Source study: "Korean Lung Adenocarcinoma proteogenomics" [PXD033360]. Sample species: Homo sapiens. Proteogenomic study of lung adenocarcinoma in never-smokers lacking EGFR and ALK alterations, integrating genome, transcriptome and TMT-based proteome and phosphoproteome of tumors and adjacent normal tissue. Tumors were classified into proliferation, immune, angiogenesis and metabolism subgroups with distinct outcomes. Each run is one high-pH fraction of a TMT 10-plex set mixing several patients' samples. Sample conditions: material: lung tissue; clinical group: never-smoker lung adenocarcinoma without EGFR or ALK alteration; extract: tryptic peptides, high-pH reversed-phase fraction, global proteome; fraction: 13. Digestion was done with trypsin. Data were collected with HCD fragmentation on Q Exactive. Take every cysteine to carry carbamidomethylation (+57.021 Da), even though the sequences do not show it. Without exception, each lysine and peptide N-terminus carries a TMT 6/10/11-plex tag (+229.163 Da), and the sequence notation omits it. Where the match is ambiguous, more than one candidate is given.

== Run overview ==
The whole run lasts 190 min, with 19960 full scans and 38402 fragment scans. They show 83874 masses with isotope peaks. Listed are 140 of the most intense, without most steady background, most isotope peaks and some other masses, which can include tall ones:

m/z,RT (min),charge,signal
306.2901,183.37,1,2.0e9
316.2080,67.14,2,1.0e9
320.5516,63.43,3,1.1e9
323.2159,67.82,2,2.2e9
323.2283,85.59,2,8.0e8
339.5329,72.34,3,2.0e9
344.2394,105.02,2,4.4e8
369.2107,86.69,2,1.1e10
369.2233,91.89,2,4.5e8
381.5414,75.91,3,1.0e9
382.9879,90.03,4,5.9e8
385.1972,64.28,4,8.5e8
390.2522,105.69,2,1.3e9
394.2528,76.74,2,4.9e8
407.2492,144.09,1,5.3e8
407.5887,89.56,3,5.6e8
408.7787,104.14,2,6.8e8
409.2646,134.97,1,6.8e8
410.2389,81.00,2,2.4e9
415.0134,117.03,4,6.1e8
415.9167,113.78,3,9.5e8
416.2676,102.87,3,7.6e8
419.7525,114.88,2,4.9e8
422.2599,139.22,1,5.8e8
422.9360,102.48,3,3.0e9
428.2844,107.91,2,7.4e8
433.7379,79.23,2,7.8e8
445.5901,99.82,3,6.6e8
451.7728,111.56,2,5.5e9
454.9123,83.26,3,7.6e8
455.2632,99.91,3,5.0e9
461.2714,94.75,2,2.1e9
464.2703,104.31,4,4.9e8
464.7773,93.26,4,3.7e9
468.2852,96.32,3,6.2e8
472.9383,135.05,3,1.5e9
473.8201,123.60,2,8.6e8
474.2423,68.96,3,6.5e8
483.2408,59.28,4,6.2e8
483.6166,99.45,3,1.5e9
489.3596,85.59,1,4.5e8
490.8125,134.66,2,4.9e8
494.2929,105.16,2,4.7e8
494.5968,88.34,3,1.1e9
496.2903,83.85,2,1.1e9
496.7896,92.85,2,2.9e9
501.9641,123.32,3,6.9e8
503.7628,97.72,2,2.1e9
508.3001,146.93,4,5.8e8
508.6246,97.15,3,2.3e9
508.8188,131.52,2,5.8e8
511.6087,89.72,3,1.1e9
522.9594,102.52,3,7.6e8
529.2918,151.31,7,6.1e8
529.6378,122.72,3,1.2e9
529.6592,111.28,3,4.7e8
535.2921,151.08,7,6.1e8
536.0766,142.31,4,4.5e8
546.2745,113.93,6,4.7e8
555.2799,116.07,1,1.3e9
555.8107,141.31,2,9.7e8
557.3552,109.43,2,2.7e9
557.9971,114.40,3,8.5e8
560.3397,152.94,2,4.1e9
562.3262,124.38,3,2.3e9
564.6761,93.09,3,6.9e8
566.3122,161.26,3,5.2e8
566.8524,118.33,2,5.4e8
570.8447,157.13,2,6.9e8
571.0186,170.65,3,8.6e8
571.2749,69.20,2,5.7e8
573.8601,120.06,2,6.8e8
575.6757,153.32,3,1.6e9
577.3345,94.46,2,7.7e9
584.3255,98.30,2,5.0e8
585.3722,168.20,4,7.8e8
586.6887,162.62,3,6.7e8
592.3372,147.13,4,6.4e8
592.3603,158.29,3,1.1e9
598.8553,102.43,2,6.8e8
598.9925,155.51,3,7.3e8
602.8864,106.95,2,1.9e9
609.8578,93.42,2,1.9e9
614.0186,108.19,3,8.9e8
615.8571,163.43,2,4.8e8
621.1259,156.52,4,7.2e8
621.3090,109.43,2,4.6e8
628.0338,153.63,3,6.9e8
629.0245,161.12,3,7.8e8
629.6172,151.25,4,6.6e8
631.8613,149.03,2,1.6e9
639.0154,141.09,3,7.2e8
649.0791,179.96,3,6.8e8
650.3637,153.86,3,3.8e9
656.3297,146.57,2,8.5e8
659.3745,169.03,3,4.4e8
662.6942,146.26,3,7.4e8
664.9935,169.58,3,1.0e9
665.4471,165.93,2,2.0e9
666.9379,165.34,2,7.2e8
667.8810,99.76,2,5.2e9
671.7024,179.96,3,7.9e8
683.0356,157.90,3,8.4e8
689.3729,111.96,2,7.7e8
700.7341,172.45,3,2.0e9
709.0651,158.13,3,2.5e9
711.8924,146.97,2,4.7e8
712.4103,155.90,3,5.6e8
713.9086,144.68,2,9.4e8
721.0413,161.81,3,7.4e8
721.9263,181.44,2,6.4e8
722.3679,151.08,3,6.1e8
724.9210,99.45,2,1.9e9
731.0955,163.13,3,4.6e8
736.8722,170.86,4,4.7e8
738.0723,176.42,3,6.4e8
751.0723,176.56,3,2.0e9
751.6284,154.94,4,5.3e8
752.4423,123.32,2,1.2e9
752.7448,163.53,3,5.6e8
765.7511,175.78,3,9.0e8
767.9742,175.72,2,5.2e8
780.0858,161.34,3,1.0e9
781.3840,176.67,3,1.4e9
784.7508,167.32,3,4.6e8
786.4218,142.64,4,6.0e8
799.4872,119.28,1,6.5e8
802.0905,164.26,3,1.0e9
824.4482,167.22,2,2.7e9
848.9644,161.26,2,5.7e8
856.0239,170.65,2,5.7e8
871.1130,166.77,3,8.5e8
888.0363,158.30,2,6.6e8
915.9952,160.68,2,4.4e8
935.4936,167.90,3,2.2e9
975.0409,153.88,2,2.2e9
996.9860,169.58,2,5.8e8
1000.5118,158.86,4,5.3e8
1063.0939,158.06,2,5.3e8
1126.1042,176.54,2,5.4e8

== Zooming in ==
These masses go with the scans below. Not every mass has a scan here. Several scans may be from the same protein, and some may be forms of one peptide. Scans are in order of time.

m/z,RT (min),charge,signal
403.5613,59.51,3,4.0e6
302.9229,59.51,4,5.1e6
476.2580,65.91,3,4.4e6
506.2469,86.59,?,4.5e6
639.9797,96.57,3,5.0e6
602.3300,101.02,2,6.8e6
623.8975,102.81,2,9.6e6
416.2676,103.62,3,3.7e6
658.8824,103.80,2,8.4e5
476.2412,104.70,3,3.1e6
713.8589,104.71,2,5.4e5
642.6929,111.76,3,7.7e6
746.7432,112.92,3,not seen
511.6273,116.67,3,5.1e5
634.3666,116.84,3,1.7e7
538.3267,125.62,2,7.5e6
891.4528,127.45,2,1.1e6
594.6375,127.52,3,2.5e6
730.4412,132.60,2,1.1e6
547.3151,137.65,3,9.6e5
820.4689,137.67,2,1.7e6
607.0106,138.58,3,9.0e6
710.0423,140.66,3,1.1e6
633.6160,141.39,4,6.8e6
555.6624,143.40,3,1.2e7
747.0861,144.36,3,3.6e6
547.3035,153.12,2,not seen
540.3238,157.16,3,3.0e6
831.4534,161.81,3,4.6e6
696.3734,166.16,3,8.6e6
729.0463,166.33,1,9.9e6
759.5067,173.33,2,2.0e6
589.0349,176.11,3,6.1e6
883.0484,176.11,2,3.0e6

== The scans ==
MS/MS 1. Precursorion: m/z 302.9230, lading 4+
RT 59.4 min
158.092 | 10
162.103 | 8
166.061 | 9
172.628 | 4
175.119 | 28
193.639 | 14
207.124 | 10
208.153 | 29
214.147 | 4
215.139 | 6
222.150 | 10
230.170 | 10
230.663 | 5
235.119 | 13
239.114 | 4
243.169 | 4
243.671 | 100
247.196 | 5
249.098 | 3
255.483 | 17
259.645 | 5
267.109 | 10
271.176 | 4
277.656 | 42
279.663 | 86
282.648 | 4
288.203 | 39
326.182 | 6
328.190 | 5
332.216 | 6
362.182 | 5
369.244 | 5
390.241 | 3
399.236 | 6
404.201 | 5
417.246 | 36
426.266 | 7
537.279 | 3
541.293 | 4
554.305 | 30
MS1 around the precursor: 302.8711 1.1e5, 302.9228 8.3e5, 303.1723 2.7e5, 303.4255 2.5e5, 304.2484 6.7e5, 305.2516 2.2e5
Labelled peaks: y1 +R 175.119, y2 +L 288.203, y3 +E 417.246, y4 +H 554.305, y4(2+) 277.656, y5(2+) +P 326.182, b1(2+) +R 193.639, b2(2+) +G 222.150, b3(2+) +D 279.663, b4(2+) +P 328.190, y1-NH3 158.092, y2-NH3 271.176, y3-H2O 399.236, y4-NH3 537.279, b2-NH3 426.266, b3-NH3 541.293, int. PH-CO 207.124, int. PH 235.119, int. HE-CO 239.114, int. HE-H2O 249.098, int. HE 267.109, whole tag 230.170
Proposed peptide: RGDPHELR (99%)
Source protein: Electrogenic aspartate/glutamate antiporter SLC25A12, mitochondrial (SLC25A12, O75746)

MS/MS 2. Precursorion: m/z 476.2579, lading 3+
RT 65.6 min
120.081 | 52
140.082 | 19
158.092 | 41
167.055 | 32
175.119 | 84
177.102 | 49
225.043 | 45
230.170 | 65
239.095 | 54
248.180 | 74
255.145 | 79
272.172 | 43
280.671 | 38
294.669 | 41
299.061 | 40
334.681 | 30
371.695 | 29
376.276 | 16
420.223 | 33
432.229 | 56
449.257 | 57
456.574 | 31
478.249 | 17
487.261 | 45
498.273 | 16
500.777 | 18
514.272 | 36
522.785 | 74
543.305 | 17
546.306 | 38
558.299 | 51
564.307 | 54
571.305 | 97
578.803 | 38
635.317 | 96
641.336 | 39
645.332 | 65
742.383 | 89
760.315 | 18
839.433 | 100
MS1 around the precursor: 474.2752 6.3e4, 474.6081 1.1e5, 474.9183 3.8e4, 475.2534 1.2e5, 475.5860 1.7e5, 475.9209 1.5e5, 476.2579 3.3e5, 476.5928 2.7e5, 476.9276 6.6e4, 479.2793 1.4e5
Labelled peaks: y1 +R 175.119, y2 +P 272.172, y4 +SQ 487.261, y5 +A 558.299, y6 +S 645.332, y7 +P 742.383, y7(2+) 371.695, y8 +P 839.433, y8(2+) 420.223, y9(2+) +R 498.273, b2 +SD 432.229, b3(2+) +R 294.669, b8(2+) 514.272, y1-NH3 158.092, y2-NH3 255.145, b3-NH3 571.305, b4-NH3(2+) 334.681, whole tag 230.170
Proposed peptide: SDRPPSASQPR (99%)
Source protein: von Willebrand factor A domain-containing protein 5A (VWA5A, O00534)

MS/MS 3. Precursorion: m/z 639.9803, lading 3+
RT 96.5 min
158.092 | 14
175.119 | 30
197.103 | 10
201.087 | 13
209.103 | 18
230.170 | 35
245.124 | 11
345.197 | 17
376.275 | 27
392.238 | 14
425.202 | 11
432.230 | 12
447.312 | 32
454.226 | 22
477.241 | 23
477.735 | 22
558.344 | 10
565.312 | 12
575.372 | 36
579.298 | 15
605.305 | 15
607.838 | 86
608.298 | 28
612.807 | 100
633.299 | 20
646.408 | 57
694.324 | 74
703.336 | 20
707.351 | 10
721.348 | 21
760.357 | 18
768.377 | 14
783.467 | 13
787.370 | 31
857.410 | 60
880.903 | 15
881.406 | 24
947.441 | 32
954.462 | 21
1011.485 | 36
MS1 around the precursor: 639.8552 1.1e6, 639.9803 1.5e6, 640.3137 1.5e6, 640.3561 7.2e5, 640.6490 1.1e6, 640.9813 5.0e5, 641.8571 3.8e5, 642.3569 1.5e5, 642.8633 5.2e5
Labelled peaks: y1 +R 175.119, y4 +SQS 477.241, y6 +PE 703.336, y7 +G 760.357, y8 +P 857.410, y9 +P 954.462, y9(2+) 477.735, y10 +G 1011.485, y12(2+) +GR 612.807, y15(2+) +SFD 787.370, b1 +D 345.197, b2 +S 432.230, b3 +F 579.298, b4 +D 694.324, b6(2+) +GR 454.226, b10(2+) 608.298, b12(2+) +PE 721.348, y1-NH3 158.092, y2-NH3 245.124, b7-NH3 947.441, whole tag 230.170
Proposed peptide: DSFDGRGPPGPESQSR (99%)
Source protein: Nuclear receptor coactivator 5 (NCOA5, Q9HCD5)

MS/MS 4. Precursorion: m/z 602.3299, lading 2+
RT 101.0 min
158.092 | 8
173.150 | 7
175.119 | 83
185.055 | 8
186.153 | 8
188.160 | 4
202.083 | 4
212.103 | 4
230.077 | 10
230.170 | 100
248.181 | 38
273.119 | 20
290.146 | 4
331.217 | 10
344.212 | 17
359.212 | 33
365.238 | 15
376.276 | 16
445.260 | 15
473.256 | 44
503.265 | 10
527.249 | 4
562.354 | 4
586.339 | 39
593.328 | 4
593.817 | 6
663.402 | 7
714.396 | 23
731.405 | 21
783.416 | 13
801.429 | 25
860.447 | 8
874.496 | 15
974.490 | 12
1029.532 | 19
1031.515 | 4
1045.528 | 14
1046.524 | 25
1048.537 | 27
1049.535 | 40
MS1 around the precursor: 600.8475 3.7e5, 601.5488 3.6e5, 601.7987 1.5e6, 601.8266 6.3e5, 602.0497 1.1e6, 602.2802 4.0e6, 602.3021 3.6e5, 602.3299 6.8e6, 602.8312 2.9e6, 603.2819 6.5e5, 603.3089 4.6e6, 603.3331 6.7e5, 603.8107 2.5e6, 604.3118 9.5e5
Labelled peaks: y1 +R 175.119, y2 +D 290.146, y6 731.405, y7 +E 860.447, b1 +N 344.212, b2 +E 473.256, b3 +I 586.339, b4 +Q 714.396, b5 +S 801.429, b7 +ID 1029.532, y1-NH3 158.092, y2-NH3 273.119, b5-H2O 783.416, a2 445.260, precursor-H2O(2+) 593.328, precursor-NH3(2+) 593.817, whole tag 230.170
Proposed peptide: NEIQSIDR (99%)
Source protein: Peroxidasin homolog (PXDN, Q92626)

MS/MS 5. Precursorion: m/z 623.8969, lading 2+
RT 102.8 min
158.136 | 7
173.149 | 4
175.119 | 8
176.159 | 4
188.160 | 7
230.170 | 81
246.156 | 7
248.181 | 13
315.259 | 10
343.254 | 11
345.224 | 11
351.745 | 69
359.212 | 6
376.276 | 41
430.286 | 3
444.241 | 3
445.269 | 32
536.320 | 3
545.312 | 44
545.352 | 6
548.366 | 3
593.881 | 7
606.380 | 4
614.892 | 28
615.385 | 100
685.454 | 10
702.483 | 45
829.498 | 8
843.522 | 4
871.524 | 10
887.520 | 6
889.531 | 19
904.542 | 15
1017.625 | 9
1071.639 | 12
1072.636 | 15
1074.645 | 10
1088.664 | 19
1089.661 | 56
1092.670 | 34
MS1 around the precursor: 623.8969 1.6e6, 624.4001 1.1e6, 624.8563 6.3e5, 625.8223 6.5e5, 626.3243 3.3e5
Labelled peaks: y1 +K 376.276, y4 +GIR 702.483, y4(2+) 351.745, y6 +SD 904.542, b1 +L 343.254, b2 +S 430.286, b3 +D 545.312, b6 +GIR 871.524, y4-NH3 685.454, y6-NH3 887.520, a1 315.259, a6 843.522, precursor-H2O(2+) 614.892, precursor-NH3(2+) 615.385, whole tag 230.170
Proposed peptide: LSDGIRK (75%)
Source protein: Transaldolase (TALDO1, P37837), if the peptide is right

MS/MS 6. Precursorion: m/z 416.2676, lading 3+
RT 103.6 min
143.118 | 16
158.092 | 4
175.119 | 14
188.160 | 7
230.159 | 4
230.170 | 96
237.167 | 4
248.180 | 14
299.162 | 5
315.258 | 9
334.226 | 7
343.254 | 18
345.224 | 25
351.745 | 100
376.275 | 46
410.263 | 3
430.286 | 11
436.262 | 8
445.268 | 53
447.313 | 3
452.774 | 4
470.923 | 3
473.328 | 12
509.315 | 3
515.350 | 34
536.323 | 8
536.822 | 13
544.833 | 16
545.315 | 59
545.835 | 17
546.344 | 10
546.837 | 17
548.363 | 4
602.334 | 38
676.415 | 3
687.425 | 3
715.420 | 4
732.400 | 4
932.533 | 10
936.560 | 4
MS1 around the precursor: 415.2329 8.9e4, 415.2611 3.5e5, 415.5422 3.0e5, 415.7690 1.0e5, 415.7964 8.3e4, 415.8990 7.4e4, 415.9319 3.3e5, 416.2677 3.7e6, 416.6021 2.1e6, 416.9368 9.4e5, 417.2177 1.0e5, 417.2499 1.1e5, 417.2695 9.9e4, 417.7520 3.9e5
Labelled peaks: y1 +K 376.275, y4(2+) +GIR 351.745, y6(2+) +SD 452.774, b1 +L 343.254, b2 +S 430.286, b3 +D 545.315, b4 +G 602.334, b5 +I 715.420, b6(2+) +R 436.262, y2-NH3 515.350, a1 315.258, a5 687.425, precursor-H2O(3+) 410.263, whole tag 230.170
Proposed peptide: LSDGIRK (98%)
Source protein: Transaldolase (TALDO1, P37837)

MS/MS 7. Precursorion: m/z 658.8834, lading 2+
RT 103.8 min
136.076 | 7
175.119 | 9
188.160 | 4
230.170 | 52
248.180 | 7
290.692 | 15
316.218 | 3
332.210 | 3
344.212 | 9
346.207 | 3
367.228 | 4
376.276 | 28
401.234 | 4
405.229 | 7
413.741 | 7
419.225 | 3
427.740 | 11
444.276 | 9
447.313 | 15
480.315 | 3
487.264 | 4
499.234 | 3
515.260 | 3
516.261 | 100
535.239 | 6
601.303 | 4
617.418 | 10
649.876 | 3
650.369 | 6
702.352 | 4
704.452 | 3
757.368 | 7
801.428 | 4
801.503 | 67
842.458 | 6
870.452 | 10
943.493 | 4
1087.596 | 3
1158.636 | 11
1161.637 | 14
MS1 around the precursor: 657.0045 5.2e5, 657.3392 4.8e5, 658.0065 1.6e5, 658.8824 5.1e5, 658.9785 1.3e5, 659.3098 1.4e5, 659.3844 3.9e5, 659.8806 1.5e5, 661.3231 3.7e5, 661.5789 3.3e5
Labelled peaks: y1 +K 376.276, y2 +A 447.313, y4 +GL 617.418, y5 +S 704.452, y6 +P 801.503, b1 +N 344.212, b2 +G 401.234, b3 +D 516.261, b6 +PSG 757.368, b7 +L 870.452, b3-NH3 499.234, a1 316.218, a7 842.458, precursor-H2O(2+) 649.876, precursor-NH3(2+) 650.369, whole tag 230.170
Proposed peptide: NGDPSGLAK (99%)
Source protein: Phosphatidate phosphatase LPIN1 (LPIN1, Q14693)

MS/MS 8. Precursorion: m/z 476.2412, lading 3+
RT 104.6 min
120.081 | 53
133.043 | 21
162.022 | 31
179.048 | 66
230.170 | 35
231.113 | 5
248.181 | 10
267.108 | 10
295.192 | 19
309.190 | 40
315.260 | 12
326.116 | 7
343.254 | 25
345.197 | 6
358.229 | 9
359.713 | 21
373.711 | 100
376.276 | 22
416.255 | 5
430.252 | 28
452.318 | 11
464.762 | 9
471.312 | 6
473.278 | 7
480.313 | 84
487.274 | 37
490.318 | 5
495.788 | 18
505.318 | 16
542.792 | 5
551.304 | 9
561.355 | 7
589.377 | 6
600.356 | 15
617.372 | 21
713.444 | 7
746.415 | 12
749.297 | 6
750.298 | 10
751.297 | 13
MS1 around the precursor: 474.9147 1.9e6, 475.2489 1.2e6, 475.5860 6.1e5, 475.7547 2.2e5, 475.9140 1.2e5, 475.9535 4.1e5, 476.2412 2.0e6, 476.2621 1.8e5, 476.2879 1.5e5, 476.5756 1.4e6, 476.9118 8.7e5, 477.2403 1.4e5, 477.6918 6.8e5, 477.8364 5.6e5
Labelled peaks: y1 +C 179.048, y2 +F 326.116, b1 +I 343.254, b2 +H 480.313, b3 +H 617.372, b3(2+) 309.190, b4 +E 746.415, b4(2+) 373.711, b5(2+) +L 430.252, b6(2+) +N 487.274, b7(2+) +Q 551.304, b7-NH3(2+) 542.792, a1 315.260, a2 452.318, a3 589.377, int. HE 267.108, Imm-F 120.081, Imm-C(cam) 133.043, whole tag 230.170
Proposed peptide: IHHELNQFC (99%)
Source protein: Erlin-1 (ERLIN1, O75477) (or a close relative)

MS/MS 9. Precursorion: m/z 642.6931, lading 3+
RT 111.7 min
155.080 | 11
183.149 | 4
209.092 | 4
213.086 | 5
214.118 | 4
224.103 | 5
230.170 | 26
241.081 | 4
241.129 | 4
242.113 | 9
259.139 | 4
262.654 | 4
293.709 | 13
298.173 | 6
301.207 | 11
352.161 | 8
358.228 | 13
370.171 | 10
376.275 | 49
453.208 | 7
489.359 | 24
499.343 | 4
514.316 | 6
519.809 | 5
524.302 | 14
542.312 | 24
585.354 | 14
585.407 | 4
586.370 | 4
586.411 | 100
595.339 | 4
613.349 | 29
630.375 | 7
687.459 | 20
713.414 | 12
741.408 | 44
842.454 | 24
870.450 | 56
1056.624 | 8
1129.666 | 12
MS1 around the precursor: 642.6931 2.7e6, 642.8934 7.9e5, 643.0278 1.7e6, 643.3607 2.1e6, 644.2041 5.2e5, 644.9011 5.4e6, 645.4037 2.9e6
Labelled peaks: y1 +K 376.275, y2 +L 489.359, y3 +P 586.411, y3(2+) 293.709, y4 +T 687.459, y8 1056.624, b1 +A 301.207, b2 +G 358.228, b4 +PS 542.312, b5 +A 613.349, b6 +Q 741.408, b7 +E 870.450, y8-H2O(2+) 519.809, b4-H2O 524.302, b5-H2O 595.339, a4 514.316, a5 585.354, a6 713.414, a7 842.454, int. GP 155.080, int. GPS-H2O 224.103, int. GPS 242.113, int. PGSQ 370.171, whole tag 230.170
Proposed peptide: AGPSAQEPGSQTPLK (99%)
Source protein: C-Jun-amino-terminal kinase-interacting protein 4 (SPAG9, O60271)

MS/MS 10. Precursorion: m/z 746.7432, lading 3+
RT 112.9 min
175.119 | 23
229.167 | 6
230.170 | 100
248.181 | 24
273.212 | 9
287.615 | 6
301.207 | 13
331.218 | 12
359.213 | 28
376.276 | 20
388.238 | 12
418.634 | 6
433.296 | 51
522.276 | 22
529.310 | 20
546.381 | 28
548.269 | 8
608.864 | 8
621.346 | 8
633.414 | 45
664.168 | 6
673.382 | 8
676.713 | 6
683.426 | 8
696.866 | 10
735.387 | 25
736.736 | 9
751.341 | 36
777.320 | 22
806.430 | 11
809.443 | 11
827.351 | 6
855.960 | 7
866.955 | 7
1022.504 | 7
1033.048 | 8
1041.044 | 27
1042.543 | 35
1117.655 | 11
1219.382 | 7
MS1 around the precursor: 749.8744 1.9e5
Labelled peaks: y1 +R 175.119, y5 529.310, y9 1117.655, y10(2+) +V 608.864, y11(2+) +E 673.382, y14(2+) +NAS 809.443, b1 +E 359.213, b2 +Y 522.276, b3 +V 621.346, b4 +N 735.387, b5 +A 806.430, b7 +SE 1022.504, a1 331.218, whole tag 230.170
Proposed peptide: EYVNASEVSSGKPVSAR (99%)
Source protein: Zinc finger protein 185 (ZNF185, O15231)

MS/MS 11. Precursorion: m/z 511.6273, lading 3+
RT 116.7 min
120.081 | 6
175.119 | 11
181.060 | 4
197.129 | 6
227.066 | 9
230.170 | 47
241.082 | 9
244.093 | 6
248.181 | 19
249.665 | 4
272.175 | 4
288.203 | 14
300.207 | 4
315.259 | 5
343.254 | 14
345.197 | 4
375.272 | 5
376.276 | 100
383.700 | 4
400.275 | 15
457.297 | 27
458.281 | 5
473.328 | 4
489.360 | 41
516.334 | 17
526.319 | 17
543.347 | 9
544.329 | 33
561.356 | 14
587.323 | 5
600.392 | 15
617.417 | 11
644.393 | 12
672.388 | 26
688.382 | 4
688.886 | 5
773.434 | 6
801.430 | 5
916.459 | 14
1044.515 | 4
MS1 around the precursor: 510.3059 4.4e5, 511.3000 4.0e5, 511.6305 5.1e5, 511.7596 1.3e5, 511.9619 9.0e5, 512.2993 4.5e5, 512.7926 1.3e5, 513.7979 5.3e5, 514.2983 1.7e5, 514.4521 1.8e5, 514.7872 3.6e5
Labelled peaks: y1 +K 376.276, y2 +I 489.360, y3 +Q 617.417, b1 +L 343.254, b2 +G 400.275, b3 +G 457.297, b4 +S 544.329, b5 +Q 672.388, b6 +E 801.430, b7 +D 916.459, b8 +Q 1044.515, y3-NH3 600.392, b4-H2O 526.319, a1 315.259, a4 516.334, a5 644.393, a6 773.434, int. DQ 244.093, whole tag 230.170
Proposed peptide: LGGSQEDQIK (99%)
Source protein: Transaldolase (TALDO1, P37837)

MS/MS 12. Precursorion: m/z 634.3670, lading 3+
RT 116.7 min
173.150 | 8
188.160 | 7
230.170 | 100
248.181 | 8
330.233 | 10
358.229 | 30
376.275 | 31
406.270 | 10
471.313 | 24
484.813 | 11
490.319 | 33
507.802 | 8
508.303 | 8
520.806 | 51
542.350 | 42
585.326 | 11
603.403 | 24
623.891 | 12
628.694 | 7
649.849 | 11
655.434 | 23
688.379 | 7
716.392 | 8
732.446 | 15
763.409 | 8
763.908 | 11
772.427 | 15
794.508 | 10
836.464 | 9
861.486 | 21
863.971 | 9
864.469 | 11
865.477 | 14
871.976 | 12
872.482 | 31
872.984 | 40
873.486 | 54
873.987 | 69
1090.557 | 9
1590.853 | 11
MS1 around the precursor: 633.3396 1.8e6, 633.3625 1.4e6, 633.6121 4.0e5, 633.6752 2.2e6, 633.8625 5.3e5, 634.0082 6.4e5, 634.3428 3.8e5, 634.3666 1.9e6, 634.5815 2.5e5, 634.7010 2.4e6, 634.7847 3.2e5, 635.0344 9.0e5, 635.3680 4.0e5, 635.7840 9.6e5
Labelled peaks: -
Proposed peptide: unknown

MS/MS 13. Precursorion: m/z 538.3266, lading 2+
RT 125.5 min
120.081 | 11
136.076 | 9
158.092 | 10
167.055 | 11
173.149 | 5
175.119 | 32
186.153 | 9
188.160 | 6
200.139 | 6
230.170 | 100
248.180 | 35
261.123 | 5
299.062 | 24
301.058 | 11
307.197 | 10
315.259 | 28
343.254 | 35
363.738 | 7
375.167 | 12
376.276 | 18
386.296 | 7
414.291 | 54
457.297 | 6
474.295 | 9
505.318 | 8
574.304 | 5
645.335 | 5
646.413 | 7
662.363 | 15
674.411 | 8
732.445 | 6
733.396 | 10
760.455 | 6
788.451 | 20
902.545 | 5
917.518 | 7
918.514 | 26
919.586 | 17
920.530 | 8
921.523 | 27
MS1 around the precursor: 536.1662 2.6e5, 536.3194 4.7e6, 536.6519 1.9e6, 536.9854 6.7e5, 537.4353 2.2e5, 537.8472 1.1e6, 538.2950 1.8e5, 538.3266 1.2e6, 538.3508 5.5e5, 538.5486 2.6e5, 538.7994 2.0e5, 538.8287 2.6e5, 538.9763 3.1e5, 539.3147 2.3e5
Labelled peaks: y1 +R 175.119, y5 662.363, y6 +A 733.396, b1 +L 343.254, b2 +A 414.291, b4 +PY 674.411, b5 +N 788.451, y1-NH3 158.092, y5-NH3 645.335, a1 315.259, a2 386.296, a4 646.413, a5 760.455, int. PYN 375.167, Imm-Y 136.076, whole tag 230.170
Proposed peptide: LAPYNIR (95%)
Source protein: Zinc finger protein 185 (ZNF185, O15231)

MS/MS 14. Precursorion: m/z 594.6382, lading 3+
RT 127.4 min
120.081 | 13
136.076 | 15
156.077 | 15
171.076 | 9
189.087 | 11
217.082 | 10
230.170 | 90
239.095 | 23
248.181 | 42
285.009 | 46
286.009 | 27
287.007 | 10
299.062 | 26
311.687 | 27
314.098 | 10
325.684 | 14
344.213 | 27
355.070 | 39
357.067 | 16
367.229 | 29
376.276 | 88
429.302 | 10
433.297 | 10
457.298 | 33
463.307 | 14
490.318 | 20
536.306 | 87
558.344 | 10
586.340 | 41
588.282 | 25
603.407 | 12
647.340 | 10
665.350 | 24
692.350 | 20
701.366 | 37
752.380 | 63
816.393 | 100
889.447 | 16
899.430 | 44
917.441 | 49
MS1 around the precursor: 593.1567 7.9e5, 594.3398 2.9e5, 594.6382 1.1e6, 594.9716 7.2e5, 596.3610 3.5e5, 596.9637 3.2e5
Labelled peaks: y1 +K 376.276, y2 +C 536.306, y3 +E 665.350, y4 +S 752.380, b1 +N 344.213, b2 +L 457.298, b3 +E 586.340, b4 +D 701.366, b5 +D 816.393, b6 +T 917.441, y3-H2O 647.340, b6-H2O 899.430, a2 429.302, a3 558.344, a6 889.447, int. DT-CO 189.087, int. DT 217.082, whole tag 230.170
Proposed peptide: NLEDDTLSECK (99%)
Source protein: Zinc finger protein 638 (ZNF638, Q14966)

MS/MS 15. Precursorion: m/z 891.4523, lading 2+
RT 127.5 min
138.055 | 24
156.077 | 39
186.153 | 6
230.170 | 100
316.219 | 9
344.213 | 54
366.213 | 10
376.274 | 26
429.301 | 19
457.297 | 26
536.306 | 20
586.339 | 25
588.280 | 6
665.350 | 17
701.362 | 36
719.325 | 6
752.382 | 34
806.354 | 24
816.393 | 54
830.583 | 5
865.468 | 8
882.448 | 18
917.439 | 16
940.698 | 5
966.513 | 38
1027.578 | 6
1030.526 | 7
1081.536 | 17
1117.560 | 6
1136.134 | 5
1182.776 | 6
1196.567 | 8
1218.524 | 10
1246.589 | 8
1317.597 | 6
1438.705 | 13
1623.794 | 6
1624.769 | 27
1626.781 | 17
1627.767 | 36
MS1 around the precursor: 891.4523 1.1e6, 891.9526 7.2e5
Same neutral mass as scan 14, in a different charge state and at about the same time. The peaks in common include scan 14's b3, b4, b5, b6, y1, y2, y3 and y4.
Labelled peaks: y1 +K 376.274, y2 +C 536.306, y3 +E 665.350, y4 +S 752.382, y5 +L 865.468, y6 +T 966.513, y7 +D 1081.536, y8 +D 1196.567, y10 +LE 1438.705, b1 +N 344.213, b2 +L 457.297, b3 +E 586.339, b4 +D 701.362, b5 +D 816.393, b6 +T 917.439, b7 +L 1030.526, b8 +S 1117.560, b9 +E 1246.589, a1 316.219, a2 429.301, precursor-H2O(2+) 882.448, whole tag 230.170
Proposed peptide: NLEDDTLSECK (99%)
Source protein: Zinc finger protein 638 (ZNF638, Q14966)

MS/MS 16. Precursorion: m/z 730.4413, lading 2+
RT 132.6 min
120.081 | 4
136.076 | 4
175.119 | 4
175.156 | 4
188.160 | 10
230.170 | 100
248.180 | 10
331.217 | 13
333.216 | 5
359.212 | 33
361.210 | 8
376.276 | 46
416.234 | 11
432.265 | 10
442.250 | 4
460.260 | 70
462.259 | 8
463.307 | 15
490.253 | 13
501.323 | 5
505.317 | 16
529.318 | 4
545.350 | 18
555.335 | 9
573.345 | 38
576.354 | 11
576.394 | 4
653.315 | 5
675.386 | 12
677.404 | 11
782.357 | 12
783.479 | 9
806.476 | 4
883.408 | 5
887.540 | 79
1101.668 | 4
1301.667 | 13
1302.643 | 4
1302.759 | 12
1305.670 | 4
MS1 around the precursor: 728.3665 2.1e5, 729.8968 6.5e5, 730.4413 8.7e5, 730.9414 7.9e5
Labelled peaks: y1 +K 376.276, y2 +E 505.317, y3 +A 576.354, y4 +T 677.404, y6 +PL 887.540, y8 +TI 1101.668, b1 +E 359.212, b2 +T 460.260, b3 +I 573.345, b5 +PL 783.479, b2-H2O 442.250, b3-H2O 555.335, a1 331.217, a2 432.265, a3 545.350, whole tag 230.170
Proposed peptide: ETIPLTAEK (99%)
Source protein: G1/S-specific cyclin-D1 (CCND1, P24385)

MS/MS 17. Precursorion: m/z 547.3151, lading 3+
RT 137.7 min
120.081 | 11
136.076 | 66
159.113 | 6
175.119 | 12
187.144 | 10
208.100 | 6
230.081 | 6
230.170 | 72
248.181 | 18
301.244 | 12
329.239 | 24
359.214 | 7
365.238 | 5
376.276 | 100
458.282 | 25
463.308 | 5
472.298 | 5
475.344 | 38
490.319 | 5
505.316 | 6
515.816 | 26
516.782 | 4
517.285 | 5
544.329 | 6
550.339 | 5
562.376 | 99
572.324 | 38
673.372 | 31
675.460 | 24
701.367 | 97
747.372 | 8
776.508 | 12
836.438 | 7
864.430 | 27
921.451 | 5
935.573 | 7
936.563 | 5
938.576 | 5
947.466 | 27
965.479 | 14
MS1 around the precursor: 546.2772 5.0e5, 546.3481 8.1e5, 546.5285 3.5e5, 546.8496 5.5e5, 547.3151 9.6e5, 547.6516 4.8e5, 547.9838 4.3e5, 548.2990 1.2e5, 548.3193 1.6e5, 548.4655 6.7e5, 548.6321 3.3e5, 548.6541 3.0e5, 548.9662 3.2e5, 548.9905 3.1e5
Labelled peaks: y1 +K 376.276, y2 +V 475.344, y3 +S 562.376, y4 +I 675.460, y5 +T 776.508, b1 +V 329.239, b2 +E 458.282, b3 +N 572.324, b4 +E 701.367, b5 +Y 864.430, b6 +T 965.479, b6-H2O 947.466, a1 301.244, a3 544.329, a4 673.372, a5 836.438, Imm-Y 136.076, whole tag 230.170
Proposed peptide: VENEYTISVK (99%)
Source protein: Phosphoinositide 3-kinase adapter protein 1 (PIK3AP1, Q6ZUJ8)

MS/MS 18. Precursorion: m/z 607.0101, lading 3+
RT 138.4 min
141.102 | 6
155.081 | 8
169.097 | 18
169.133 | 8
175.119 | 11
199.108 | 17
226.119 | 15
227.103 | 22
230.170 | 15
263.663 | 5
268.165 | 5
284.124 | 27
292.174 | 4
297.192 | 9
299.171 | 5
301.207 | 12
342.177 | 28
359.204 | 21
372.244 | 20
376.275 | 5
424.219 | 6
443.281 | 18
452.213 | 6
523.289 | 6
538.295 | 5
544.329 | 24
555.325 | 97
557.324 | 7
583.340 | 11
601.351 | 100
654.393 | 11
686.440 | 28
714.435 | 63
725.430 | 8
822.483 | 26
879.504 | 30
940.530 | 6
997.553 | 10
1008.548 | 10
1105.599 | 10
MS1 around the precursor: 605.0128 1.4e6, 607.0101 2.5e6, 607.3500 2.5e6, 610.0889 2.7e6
Labelled peaks: y1 +R 175.119, y3 +PS 359.204, y5 +PV 555.325, y6 +V 654.393, y7 +A 725.430, y8 +P 822.483, y9 +G 879.504, y10 +E 1008.548, y11 +P 1105.599, b1 +A 301.207, b2 +A 372.244, b3 +A 443.281, b4 +T 544.329, b5 +G 601.351, b6 +L 714.435, b8 +PE 940.530, b9 +G 997.553, y3-NH3 342.177, y5-NH3 538.295, b5-H2O 583.340, a6 686.440, int. PA-CO 141.102, int. GP 155.081, int. PA 169.097, int. PE-CO 199.108, int. GPA 226.119, int. PE 227.103, int. GLP 268.165, int. PEG 284.124, int. PEGPA 452.213, whole tag 230.170
Proposed peptide: AAATGLPEGPAVPVPSR (90%)
Source protein: Zinc transporter ZIP11 (SLC39A11, Q8N1S5)

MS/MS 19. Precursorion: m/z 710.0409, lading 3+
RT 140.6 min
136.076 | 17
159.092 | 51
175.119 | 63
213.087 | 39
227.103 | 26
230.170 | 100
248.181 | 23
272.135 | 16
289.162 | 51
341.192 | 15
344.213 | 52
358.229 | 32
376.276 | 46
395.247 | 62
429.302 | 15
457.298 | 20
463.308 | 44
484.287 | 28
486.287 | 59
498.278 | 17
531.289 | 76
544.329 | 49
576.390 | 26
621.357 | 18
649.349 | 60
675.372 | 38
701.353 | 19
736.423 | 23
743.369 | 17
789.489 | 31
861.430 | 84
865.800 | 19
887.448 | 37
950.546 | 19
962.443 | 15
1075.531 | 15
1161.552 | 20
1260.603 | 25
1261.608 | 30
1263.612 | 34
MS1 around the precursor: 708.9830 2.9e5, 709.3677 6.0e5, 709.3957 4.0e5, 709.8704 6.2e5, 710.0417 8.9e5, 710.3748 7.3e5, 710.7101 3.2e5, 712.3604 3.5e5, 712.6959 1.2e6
Labelled peaks: y1 +R 175.119, y8(2+) 484.287, b1 +Q 358.229, b2 +Q 486.287, b3 +Y 649.349, b5 +PD 861.430, b7 +WN 1161.552, y4-NH3 498.278, y8-NH3 950.546, a3 621.357, int. PSR 341.192, Imm-Y 136.076, Imm-W 159.092, whole tag 230.170
Proposed peptide: QQYPDWNPEILPSRR (90%)
Source protein: Zinc finger protein 638 (ZNF638, Q14966)

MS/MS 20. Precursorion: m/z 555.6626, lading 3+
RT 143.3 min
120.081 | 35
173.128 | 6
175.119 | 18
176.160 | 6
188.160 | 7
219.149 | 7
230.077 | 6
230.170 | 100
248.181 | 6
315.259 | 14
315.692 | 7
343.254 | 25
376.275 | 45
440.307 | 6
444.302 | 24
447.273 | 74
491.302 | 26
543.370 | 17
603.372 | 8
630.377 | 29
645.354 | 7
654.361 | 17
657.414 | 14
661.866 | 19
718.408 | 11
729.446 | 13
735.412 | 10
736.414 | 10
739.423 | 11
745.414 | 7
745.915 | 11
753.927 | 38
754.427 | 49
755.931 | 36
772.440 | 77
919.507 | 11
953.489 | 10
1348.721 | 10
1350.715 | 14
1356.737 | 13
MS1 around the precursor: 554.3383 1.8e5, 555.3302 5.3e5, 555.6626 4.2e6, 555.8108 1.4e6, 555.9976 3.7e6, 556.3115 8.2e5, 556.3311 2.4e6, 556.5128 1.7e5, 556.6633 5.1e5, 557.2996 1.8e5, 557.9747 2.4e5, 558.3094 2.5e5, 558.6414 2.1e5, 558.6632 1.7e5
Labelled peaks: y1 +K 376.275, y2 +D 491.302, y5(2+) +FVR 447.273, y9(2+) 661.866, b1 +L 343.254, b2 +T 444.302, b3 +V 543.370, b4 +N 657.414, b5 +D 772.440, b6 +F 919.507, b9(2+) +VRD 645.354, y3-NH3 630.377, y3-NH3(2+) 315.692, y4-NH3 729.446, b5-H2O 754.427, a1 315.259, int. ND 230.077, Imm-F 120.081, whole tag 230.170
Proposed peptide: LTVNDFVRDK (99%)
Source protein: Electrogenic aspartate/glutamate antiporter SLC25A12, mitochondrial (SLC25A12, O75746) (or a close relative)

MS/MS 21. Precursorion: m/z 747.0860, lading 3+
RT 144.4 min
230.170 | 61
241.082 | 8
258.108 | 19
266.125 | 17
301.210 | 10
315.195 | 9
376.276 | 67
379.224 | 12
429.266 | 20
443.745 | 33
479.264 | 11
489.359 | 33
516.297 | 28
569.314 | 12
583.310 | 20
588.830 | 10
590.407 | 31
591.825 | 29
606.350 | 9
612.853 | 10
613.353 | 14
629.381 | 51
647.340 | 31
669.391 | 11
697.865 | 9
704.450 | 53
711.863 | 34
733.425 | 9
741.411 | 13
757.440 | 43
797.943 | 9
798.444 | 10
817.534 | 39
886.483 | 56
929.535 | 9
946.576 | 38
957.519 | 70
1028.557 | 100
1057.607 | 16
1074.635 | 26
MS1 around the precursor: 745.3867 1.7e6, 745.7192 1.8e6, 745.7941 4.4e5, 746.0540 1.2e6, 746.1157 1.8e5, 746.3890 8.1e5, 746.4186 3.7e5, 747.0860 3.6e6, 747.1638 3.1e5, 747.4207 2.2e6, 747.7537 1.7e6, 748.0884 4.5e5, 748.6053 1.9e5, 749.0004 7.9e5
Labelled peaks: y1 +K 376.276, y2 +L 489.359, y3 +T 590.407, y4 +N 704.450, y5 +L 817.534, y6 +E 946.576, y7 +Q 1074.635, y8(2+) +H 606.350, b1 +A 301.210, b2 +Q 429.266, b3 +S 516.297, b4 +L 629.381, b5 +Q 757.440, b6 +E 886.483, b7 +A 957.519, b8 +A 1028.557, b9(2+) +H 583.310, b10(2+) +Q 647.340, b11(2+) +E 711.863, y7-NH3 1057.607, precursor-NH3(3+) 741.411, int. QE 258.108, int. HQ 266.125, whole tag 230.170
Proposed peptide: AQSLQEAAHQELNTLK (99%)
Source protein: FYVE and coiled-coil domain-containing protein 1 (FYCO1, Q9BQS8)

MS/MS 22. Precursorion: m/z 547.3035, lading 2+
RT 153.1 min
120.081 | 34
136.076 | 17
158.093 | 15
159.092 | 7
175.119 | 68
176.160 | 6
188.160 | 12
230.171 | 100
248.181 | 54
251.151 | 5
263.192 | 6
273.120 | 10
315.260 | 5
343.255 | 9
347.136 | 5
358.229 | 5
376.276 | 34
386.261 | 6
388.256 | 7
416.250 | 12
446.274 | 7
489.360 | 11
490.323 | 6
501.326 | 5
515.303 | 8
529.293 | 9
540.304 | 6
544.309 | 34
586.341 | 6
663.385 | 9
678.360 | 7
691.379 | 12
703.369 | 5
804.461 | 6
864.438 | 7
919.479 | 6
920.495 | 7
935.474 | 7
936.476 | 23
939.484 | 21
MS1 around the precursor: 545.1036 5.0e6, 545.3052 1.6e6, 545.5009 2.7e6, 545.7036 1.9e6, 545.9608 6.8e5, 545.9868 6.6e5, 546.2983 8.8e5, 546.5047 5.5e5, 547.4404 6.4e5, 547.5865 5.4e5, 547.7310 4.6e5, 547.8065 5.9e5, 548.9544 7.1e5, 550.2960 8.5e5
Labelled peaks: y1 +R 175.119, b2 +AG 358.229, b3 +W 544.309, b4 +F 691.379, b5 +L 804.461, y1-NH3 158.093, y2-NH3 273.120, a4 663.385, Imm-F 120.081, Imm-W 159.092, whole tag 230.171
Proposed peptide: AGWFLDR (80%)
Source protein: Lipoxygenase homology domain-containing protein 1 (LOXHD1, Q8IVV2), if the peptide is right

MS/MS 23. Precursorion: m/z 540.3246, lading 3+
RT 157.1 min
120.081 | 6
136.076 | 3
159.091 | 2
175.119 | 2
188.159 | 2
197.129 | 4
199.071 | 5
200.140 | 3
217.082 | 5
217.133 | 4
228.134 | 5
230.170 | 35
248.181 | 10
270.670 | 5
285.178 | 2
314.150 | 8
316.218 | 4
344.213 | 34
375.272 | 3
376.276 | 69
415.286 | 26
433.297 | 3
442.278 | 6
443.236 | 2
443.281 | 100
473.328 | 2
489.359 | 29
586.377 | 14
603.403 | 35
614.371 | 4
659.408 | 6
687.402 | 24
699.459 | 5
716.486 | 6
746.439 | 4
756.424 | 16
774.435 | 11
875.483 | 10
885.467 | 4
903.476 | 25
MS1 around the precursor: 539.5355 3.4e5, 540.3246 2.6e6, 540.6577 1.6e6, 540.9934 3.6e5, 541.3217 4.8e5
Labelled peaks: y1 +K 376.276, y2 +L 489.359, y3 +N 603.403, y4 +L 716.486, b1 +N 344.213, b2 +V 443.281, b4 +PF 687.402, b5 +S 774.435, b6 +E 903.476, y3-NH3 586.377, y4-NH3 699.459, b5-H2O 756.424, b6-H2O 885.467, a1 316.218, a2 415.286, a4 659.408, a5 746.439, a6 875.483, int. VP 197.129, int. SE-H2O 199.071, int. LN-CO 200.140, int. SE 217.082, int. LN 228.134, Imm-F 120.081, whole tag 230.170
Proposed peptide: NVPFSELNLK (99%)
Source protein: Zinc finger protein 638 (ZNF638, Q14966)

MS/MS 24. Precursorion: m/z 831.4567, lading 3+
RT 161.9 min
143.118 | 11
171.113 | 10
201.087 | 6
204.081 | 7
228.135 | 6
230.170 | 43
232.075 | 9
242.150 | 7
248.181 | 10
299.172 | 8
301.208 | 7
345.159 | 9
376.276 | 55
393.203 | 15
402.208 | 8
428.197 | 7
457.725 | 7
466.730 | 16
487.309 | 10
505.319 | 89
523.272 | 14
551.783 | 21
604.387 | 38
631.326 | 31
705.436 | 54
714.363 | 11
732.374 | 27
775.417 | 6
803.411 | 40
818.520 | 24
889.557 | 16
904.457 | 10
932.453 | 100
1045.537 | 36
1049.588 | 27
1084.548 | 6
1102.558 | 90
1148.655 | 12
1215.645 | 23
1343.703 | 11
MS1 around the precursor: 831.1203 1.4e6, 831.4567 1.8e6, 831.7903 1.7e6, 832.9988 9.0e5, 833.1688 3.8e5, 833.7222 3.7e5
Labelled peaks: y1 +K 376.276, y2 +E 505.319, y3 +V 604.387, y4 +T 705.436, y5 +L 818.520, y6 +A 889.557, y7 +C 1049.588, y8 +V 1148.655, b1 +A 301.208, b4 +NTD 631.326, b5 +T 732.374, b6 +A 803.411, b7 +E 932.453, b8 +L 1045.537, b9 +G 1102.558, b10 +I 1215.645, b11 +Q 1343.703, y2-H2O 487.309, b5-H2O 714.363, b9-H2O 1084.548, a6 775.417, a7 904.457, int. LG-CO 143.118, int. LG 171.113, int. AE 201.087, int. CA-CO 204.081, int. QV 228.135, int. CA 232.075, int. IQ 242.150, int. GIQ 299.172, int. CAL 345.159, whole tag 230.170
Proposed peptide: ANTDTAELGIQVCALTVEK picked at isotope +1 (99%)
Source protein: FYVE and coiled-coil domain-containing protein 1 (FYCO1, Q9BQS8)

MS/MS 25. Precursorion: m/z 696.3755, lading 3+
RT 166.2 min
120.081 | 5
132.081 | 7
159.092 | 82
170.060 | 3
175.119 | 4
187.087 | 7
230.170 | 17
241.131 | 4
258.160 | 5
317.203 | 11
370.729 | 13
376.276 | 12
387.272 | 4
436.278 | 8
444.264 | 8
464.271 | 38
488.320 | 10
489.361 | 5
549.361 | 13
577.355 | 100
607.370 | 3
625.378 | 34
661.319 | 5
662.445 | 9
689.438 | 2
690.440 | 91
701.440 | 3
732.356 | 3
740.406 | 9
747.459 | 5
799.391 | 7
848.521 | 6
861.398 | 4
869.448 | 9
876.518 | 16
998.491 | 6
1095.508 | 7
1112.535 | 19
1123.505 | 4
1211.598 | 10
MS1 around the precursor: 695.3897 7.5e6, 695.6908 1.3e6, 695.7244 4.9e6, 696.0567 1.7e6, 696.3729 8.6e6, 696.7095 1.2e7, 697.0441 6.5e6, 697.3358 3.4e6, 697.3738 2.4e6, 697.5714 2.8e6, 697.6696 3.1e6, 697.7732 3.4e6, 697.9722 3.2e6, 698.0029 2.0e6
Labelled peaks: y3 +RVI 387.272, y4 +T 488.320, y5 +H 625.378, y6 +D 740.406, y7 +E 869.448, y8 +E 998.491, y9 +N 1112.535, y10 +V 1211.598, b1 +S 317.203, b2 +F 464.271, b3 +L 577.355, b4 +I 690.440, b5 +W 876.518, y5-H2O 607.370, y9-NH3 1095.508, a2 436.278, a3 549.361, a4 662.445, a5 848.521, Imm-F 120.081, Imm-W 159.092, whole tag 230.170
Proposed peptide: SFLIWVNEEDHTRVI (99%)
Source protein: Creatine kinase U-type, mitochondrial (CKMT1A, P12532)

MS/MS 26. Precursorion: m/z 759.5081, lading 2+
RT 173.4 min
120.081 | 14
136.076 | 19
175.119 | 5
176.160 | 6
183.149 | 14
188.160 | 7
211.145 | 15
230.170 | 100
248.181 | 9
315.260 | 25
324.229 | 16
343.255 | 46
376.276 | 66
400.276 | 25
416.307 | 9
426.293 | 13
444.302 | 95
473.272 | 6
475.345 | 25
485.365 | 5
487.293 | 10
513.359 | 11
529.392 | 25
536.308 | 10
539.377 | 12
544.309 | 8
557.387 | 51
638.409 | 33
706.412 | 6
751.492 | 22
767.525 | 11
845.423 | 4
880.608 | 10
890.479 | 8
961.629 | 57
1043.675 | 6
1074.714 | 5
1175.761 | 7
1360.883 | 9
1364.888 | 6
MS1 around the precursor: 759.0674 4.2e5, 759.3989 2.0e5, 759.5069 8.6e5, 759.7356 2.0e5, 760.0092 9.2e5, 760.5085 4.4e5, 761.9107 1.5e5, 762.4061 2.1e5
Labelled peaks: y1 +K 376.276, y2 +V 475.345, y3 +Y 638.409, y4 +L 751.492, y6 +PI 961.629, y7 +I 1074.714, y8 +T 1175.761, b1 +L 343.255, b2 +T 444.302, b3 +I 557.387, b5 +PI 767.525, b6 +L 880.608, b7 +Y 1043.675, b2-H2O 426.293, b3-H2O 539.377, a1 315.260, a2 416.307, a3 529.392, int. IP-CO 183.149, int. IP 211.145, int. IPI 324.229, int. PILY 487.293, Imm-Y 136.076, whole tag 230.170
Proposed peptide: LTIPILYVK (99%)
Source protein: Glycogen synthase kinase-3 alpha (GSK3A, P49840)

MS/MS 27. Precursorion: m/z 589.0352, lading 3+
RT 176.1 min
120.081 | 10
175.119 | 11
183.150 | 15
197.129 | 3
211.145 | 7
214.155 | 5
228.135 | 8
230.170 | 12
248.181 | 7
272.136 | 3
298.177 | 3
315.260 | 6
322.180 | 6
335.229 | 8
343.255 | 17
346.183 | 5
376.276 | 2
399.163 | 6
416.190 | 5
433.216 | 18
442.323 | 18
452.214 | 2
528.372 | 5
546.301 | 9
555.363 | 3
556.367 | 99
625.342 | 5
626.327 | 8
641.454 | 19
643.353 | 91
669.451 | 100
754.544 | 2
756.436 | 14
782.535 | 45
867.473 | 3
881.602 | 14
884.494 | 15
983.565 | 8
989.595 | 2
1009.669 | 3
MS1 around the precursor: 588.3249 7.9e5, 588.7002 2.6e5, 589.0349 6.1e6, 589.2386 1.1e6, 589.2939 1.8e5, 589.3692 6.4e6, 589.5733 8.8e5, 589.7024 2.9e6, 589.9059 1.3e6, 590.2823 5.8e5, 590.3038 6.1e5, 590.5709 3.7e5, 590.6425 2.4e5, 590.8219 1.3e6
Labelled peaks: y1 +R 175.119, y3 +GN 346.183, y4 +S 433.216, y5 +L 546.301, y6 +P 643.353, y6(2+) 322.180, y7 +L 756.436, y8 +Q 884.494, y9 +V 983.565, b1 +L 343.255, b2 +V 442.323, b3 +N 556.367, b4 +I 669.451, b5 +L 782.535, b6 +V 881.602, b7 +Q 1009.669, y2-NH3 272.136, y4-NH3 416.190, y6-H2O 625.342, y6-NH3 626.327, y8-NH3 867.473, a1 315.260, a3 528.372, a4 641.454, a5 754.544, int. LP-CO 183.150, int. LP 211.145, int. NI 228.135, int. PLS 298.177, whole tag 230.170
Proposed peptide: LVNILVQLPLSGNR (99%)
Source protein: Dual E2 ubiquitin-conjugating enzyme/E3 ubiquitin-protein ligase BIRC6 (BIRC6, Q9NR09)

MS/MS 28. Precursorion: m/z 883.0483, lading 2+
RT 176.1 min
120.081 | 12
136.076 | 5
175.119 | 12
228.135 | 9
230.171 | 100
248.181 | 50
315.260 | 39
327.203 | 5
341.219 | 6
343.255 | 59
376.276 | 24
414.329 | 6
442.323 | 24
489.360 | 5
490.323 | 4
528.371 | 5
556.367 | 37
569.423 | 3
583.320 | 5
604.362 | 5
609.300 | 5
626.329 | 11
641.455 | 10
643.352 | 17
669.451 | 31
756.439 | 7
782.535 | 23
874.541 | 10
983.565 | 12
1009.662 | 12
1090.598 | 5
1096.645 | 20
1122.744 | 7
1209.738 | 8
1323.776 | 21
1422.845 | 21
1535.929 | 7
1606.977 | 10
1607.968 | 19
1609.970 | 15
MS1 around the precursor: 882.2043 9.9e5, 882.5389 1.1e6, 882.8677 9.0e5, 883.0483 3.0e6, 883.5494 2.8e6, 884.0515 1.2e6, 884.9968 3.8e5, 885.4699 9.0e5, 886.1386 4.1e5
Same neutral mass as scan 27, in a different charge state and at about the same time. Recurring here: scan 27's b3, b4, b5, b7, y1, y6, y7 and y9.
Labelled peaks: y1 +R 175.119, y6 643.352, y7 +L 756.439, y9 +VQ 983.565, y10 +L 1096.645, y11 +I 1209.738, y12 +N 1323.776, y13 +V 1422.845, b1 +L 343.255, b2 +V 442.323, b3 +N 556.367, b4 +I 669.451, b5 +L 782.535, b7 +VQ 1009.662, b8 +L 1122.744, y6-NH3 626.329, a1 315.260, a2 414.329, a3 528.371, a4 641.455, precursor-NH3(2+) 874.541, int. NI 228.135, int. VNI 327.203, int. NIL 341.219, whole tag 230.171
Proposed peptide: LVNILVQLPLSGNR (99%)
Source protein: Dual E2 ubiquitin-conjugating enzyme/E3 ubiquitin-protein ligase BIRC6 (BIRC6, Q9NR09)

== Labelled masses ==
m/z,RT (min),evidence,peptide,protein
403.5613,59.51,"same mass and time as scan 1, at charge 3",RGDPHELR,SLC25A12
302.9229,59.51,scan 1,RGDPHELR,SLC25A12
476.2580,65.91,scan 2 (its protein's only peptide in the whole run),SDRPPSASQPR,VWA5A (rests on one peptide)
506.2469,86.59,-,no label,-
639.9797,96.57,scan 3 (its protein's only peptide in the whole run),DSFDGRGPPGPESQSR,NCOA5 (rests on one peptide)
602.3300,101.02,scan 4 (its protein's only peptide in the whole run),NEIQSIDR,PXDN (rests on one peptide)
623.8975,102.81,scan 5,LSDGIRK (uncertain),"TALDO1, if the peptide is right"
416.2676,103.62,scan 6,LSDGIRK,TALDO1
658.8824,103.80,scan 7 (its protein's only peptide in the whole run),NGDPSGLAK,LPIN1 (rests on one peptide)
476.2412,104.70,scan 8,IHHELNQFC,ERLIN1 (or a close relative)
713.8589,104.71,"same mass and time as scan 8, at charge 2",IHHELNQFC,ERLIN1 (or a close relative)
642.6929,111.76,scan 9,AGPSAQEPGSQTPLK,SPAG9
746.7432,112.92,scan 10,EYVNASEVSSGKPVSAR,ZNF185
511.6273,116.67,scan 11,LGGSQEDQIK,TALDO1
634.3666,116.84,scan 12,no label,-
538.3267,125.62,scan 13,LAPYNIR,ZNF185
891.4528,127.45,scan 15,NLEDDTLSECK,ZNF638
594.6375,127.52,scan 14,NLEDDTLSECK,ZNF638
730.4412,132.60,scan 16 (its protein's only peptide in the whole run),ETIPLTAEK,CCND1 (rests on one peptide)
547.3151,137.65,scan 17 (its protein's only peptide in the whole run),VENEYTISVK,PIK3AP1 (rests on one peptide)
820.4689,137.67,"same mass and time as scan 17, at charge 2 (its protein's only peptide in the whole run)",VENEYTISVK,PIK3AP1 (rests on one peptide)
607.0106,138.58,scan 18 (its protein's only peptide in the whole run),AAATGLPEGPAVPVPSR,SLC39A11 (rests on one peptide)
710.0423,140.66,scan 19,QQYPDWNPEILPSRR,ZNF638
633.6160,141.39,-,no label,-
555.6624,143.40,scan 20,LTVNDFVRDK,SLC25A12 (or a close relative)
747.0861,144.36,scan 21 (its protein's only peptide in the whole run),AQSLQEAAHQELNTLK,FYCO1 (rests on one peptide)
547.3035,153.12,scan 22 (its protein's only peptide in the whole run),AGWFLDR (uncertain),"LOXHD1, if the peptide is right (rests on one peptide)"
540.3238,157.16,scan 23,NVPFSELNLK,ZNF638
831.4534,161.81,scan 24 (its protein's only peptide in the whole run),ANTDTAELGIQVCALTVEK picked at isotope +1,FYCO1 (rests on one peptide)
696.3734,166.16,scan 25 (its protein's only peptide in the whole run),SFLIWVNEEDHTRVI,CKMT1A (rests on one peptide)
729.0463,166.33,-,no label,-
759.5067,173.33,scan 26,LTIPILYVK,GSK3A
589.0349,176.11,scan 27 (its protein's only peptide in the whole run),LVNILVQLPLSGNR,BIRC6 (rests on one peptide)
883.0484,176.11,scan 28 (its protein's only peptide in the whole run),LVNILVQLPLSGNR,BIRC6 (rests on one peptide)

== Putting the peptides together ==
- Scans 1 and 20: 2 peptides of Electrogenic aspartate/glutamate antiporter SLC25A12, mitochondrial (SLC25A12, O75746). These scans cover residues 10-17 and 407-416 of its 678 residues. 1 of the peptides could also come from a close relative.
- Scans 6 and 11: 2 peptides of Transaldolase (TALDO1, P37837). These scans cover residues 72-81 and 308-314 of its 337 residues. Scan 5 may belong here too.
- Scans 10 and 13: 2 peptides of Zinc finger protein 185 (ZNF185, O15231). These scans cover residues 144-150 and 580-596 of its 689 residues.
- Scans 14, 15, 19 and 23: 3 peptides of Zinc finger protein 638 (ZNF638, Q14966). These scans cover residues 459-473, 643-653 and 1571-1580 of its 1978 residues.
- Scans 21 and 24: 2 peptides of FYVE and coiled-coil domain-containing protein 1 (FYCO1, Q9BQS8). These scans cover residues 901-919 and 989-1004 of its 1478 residues.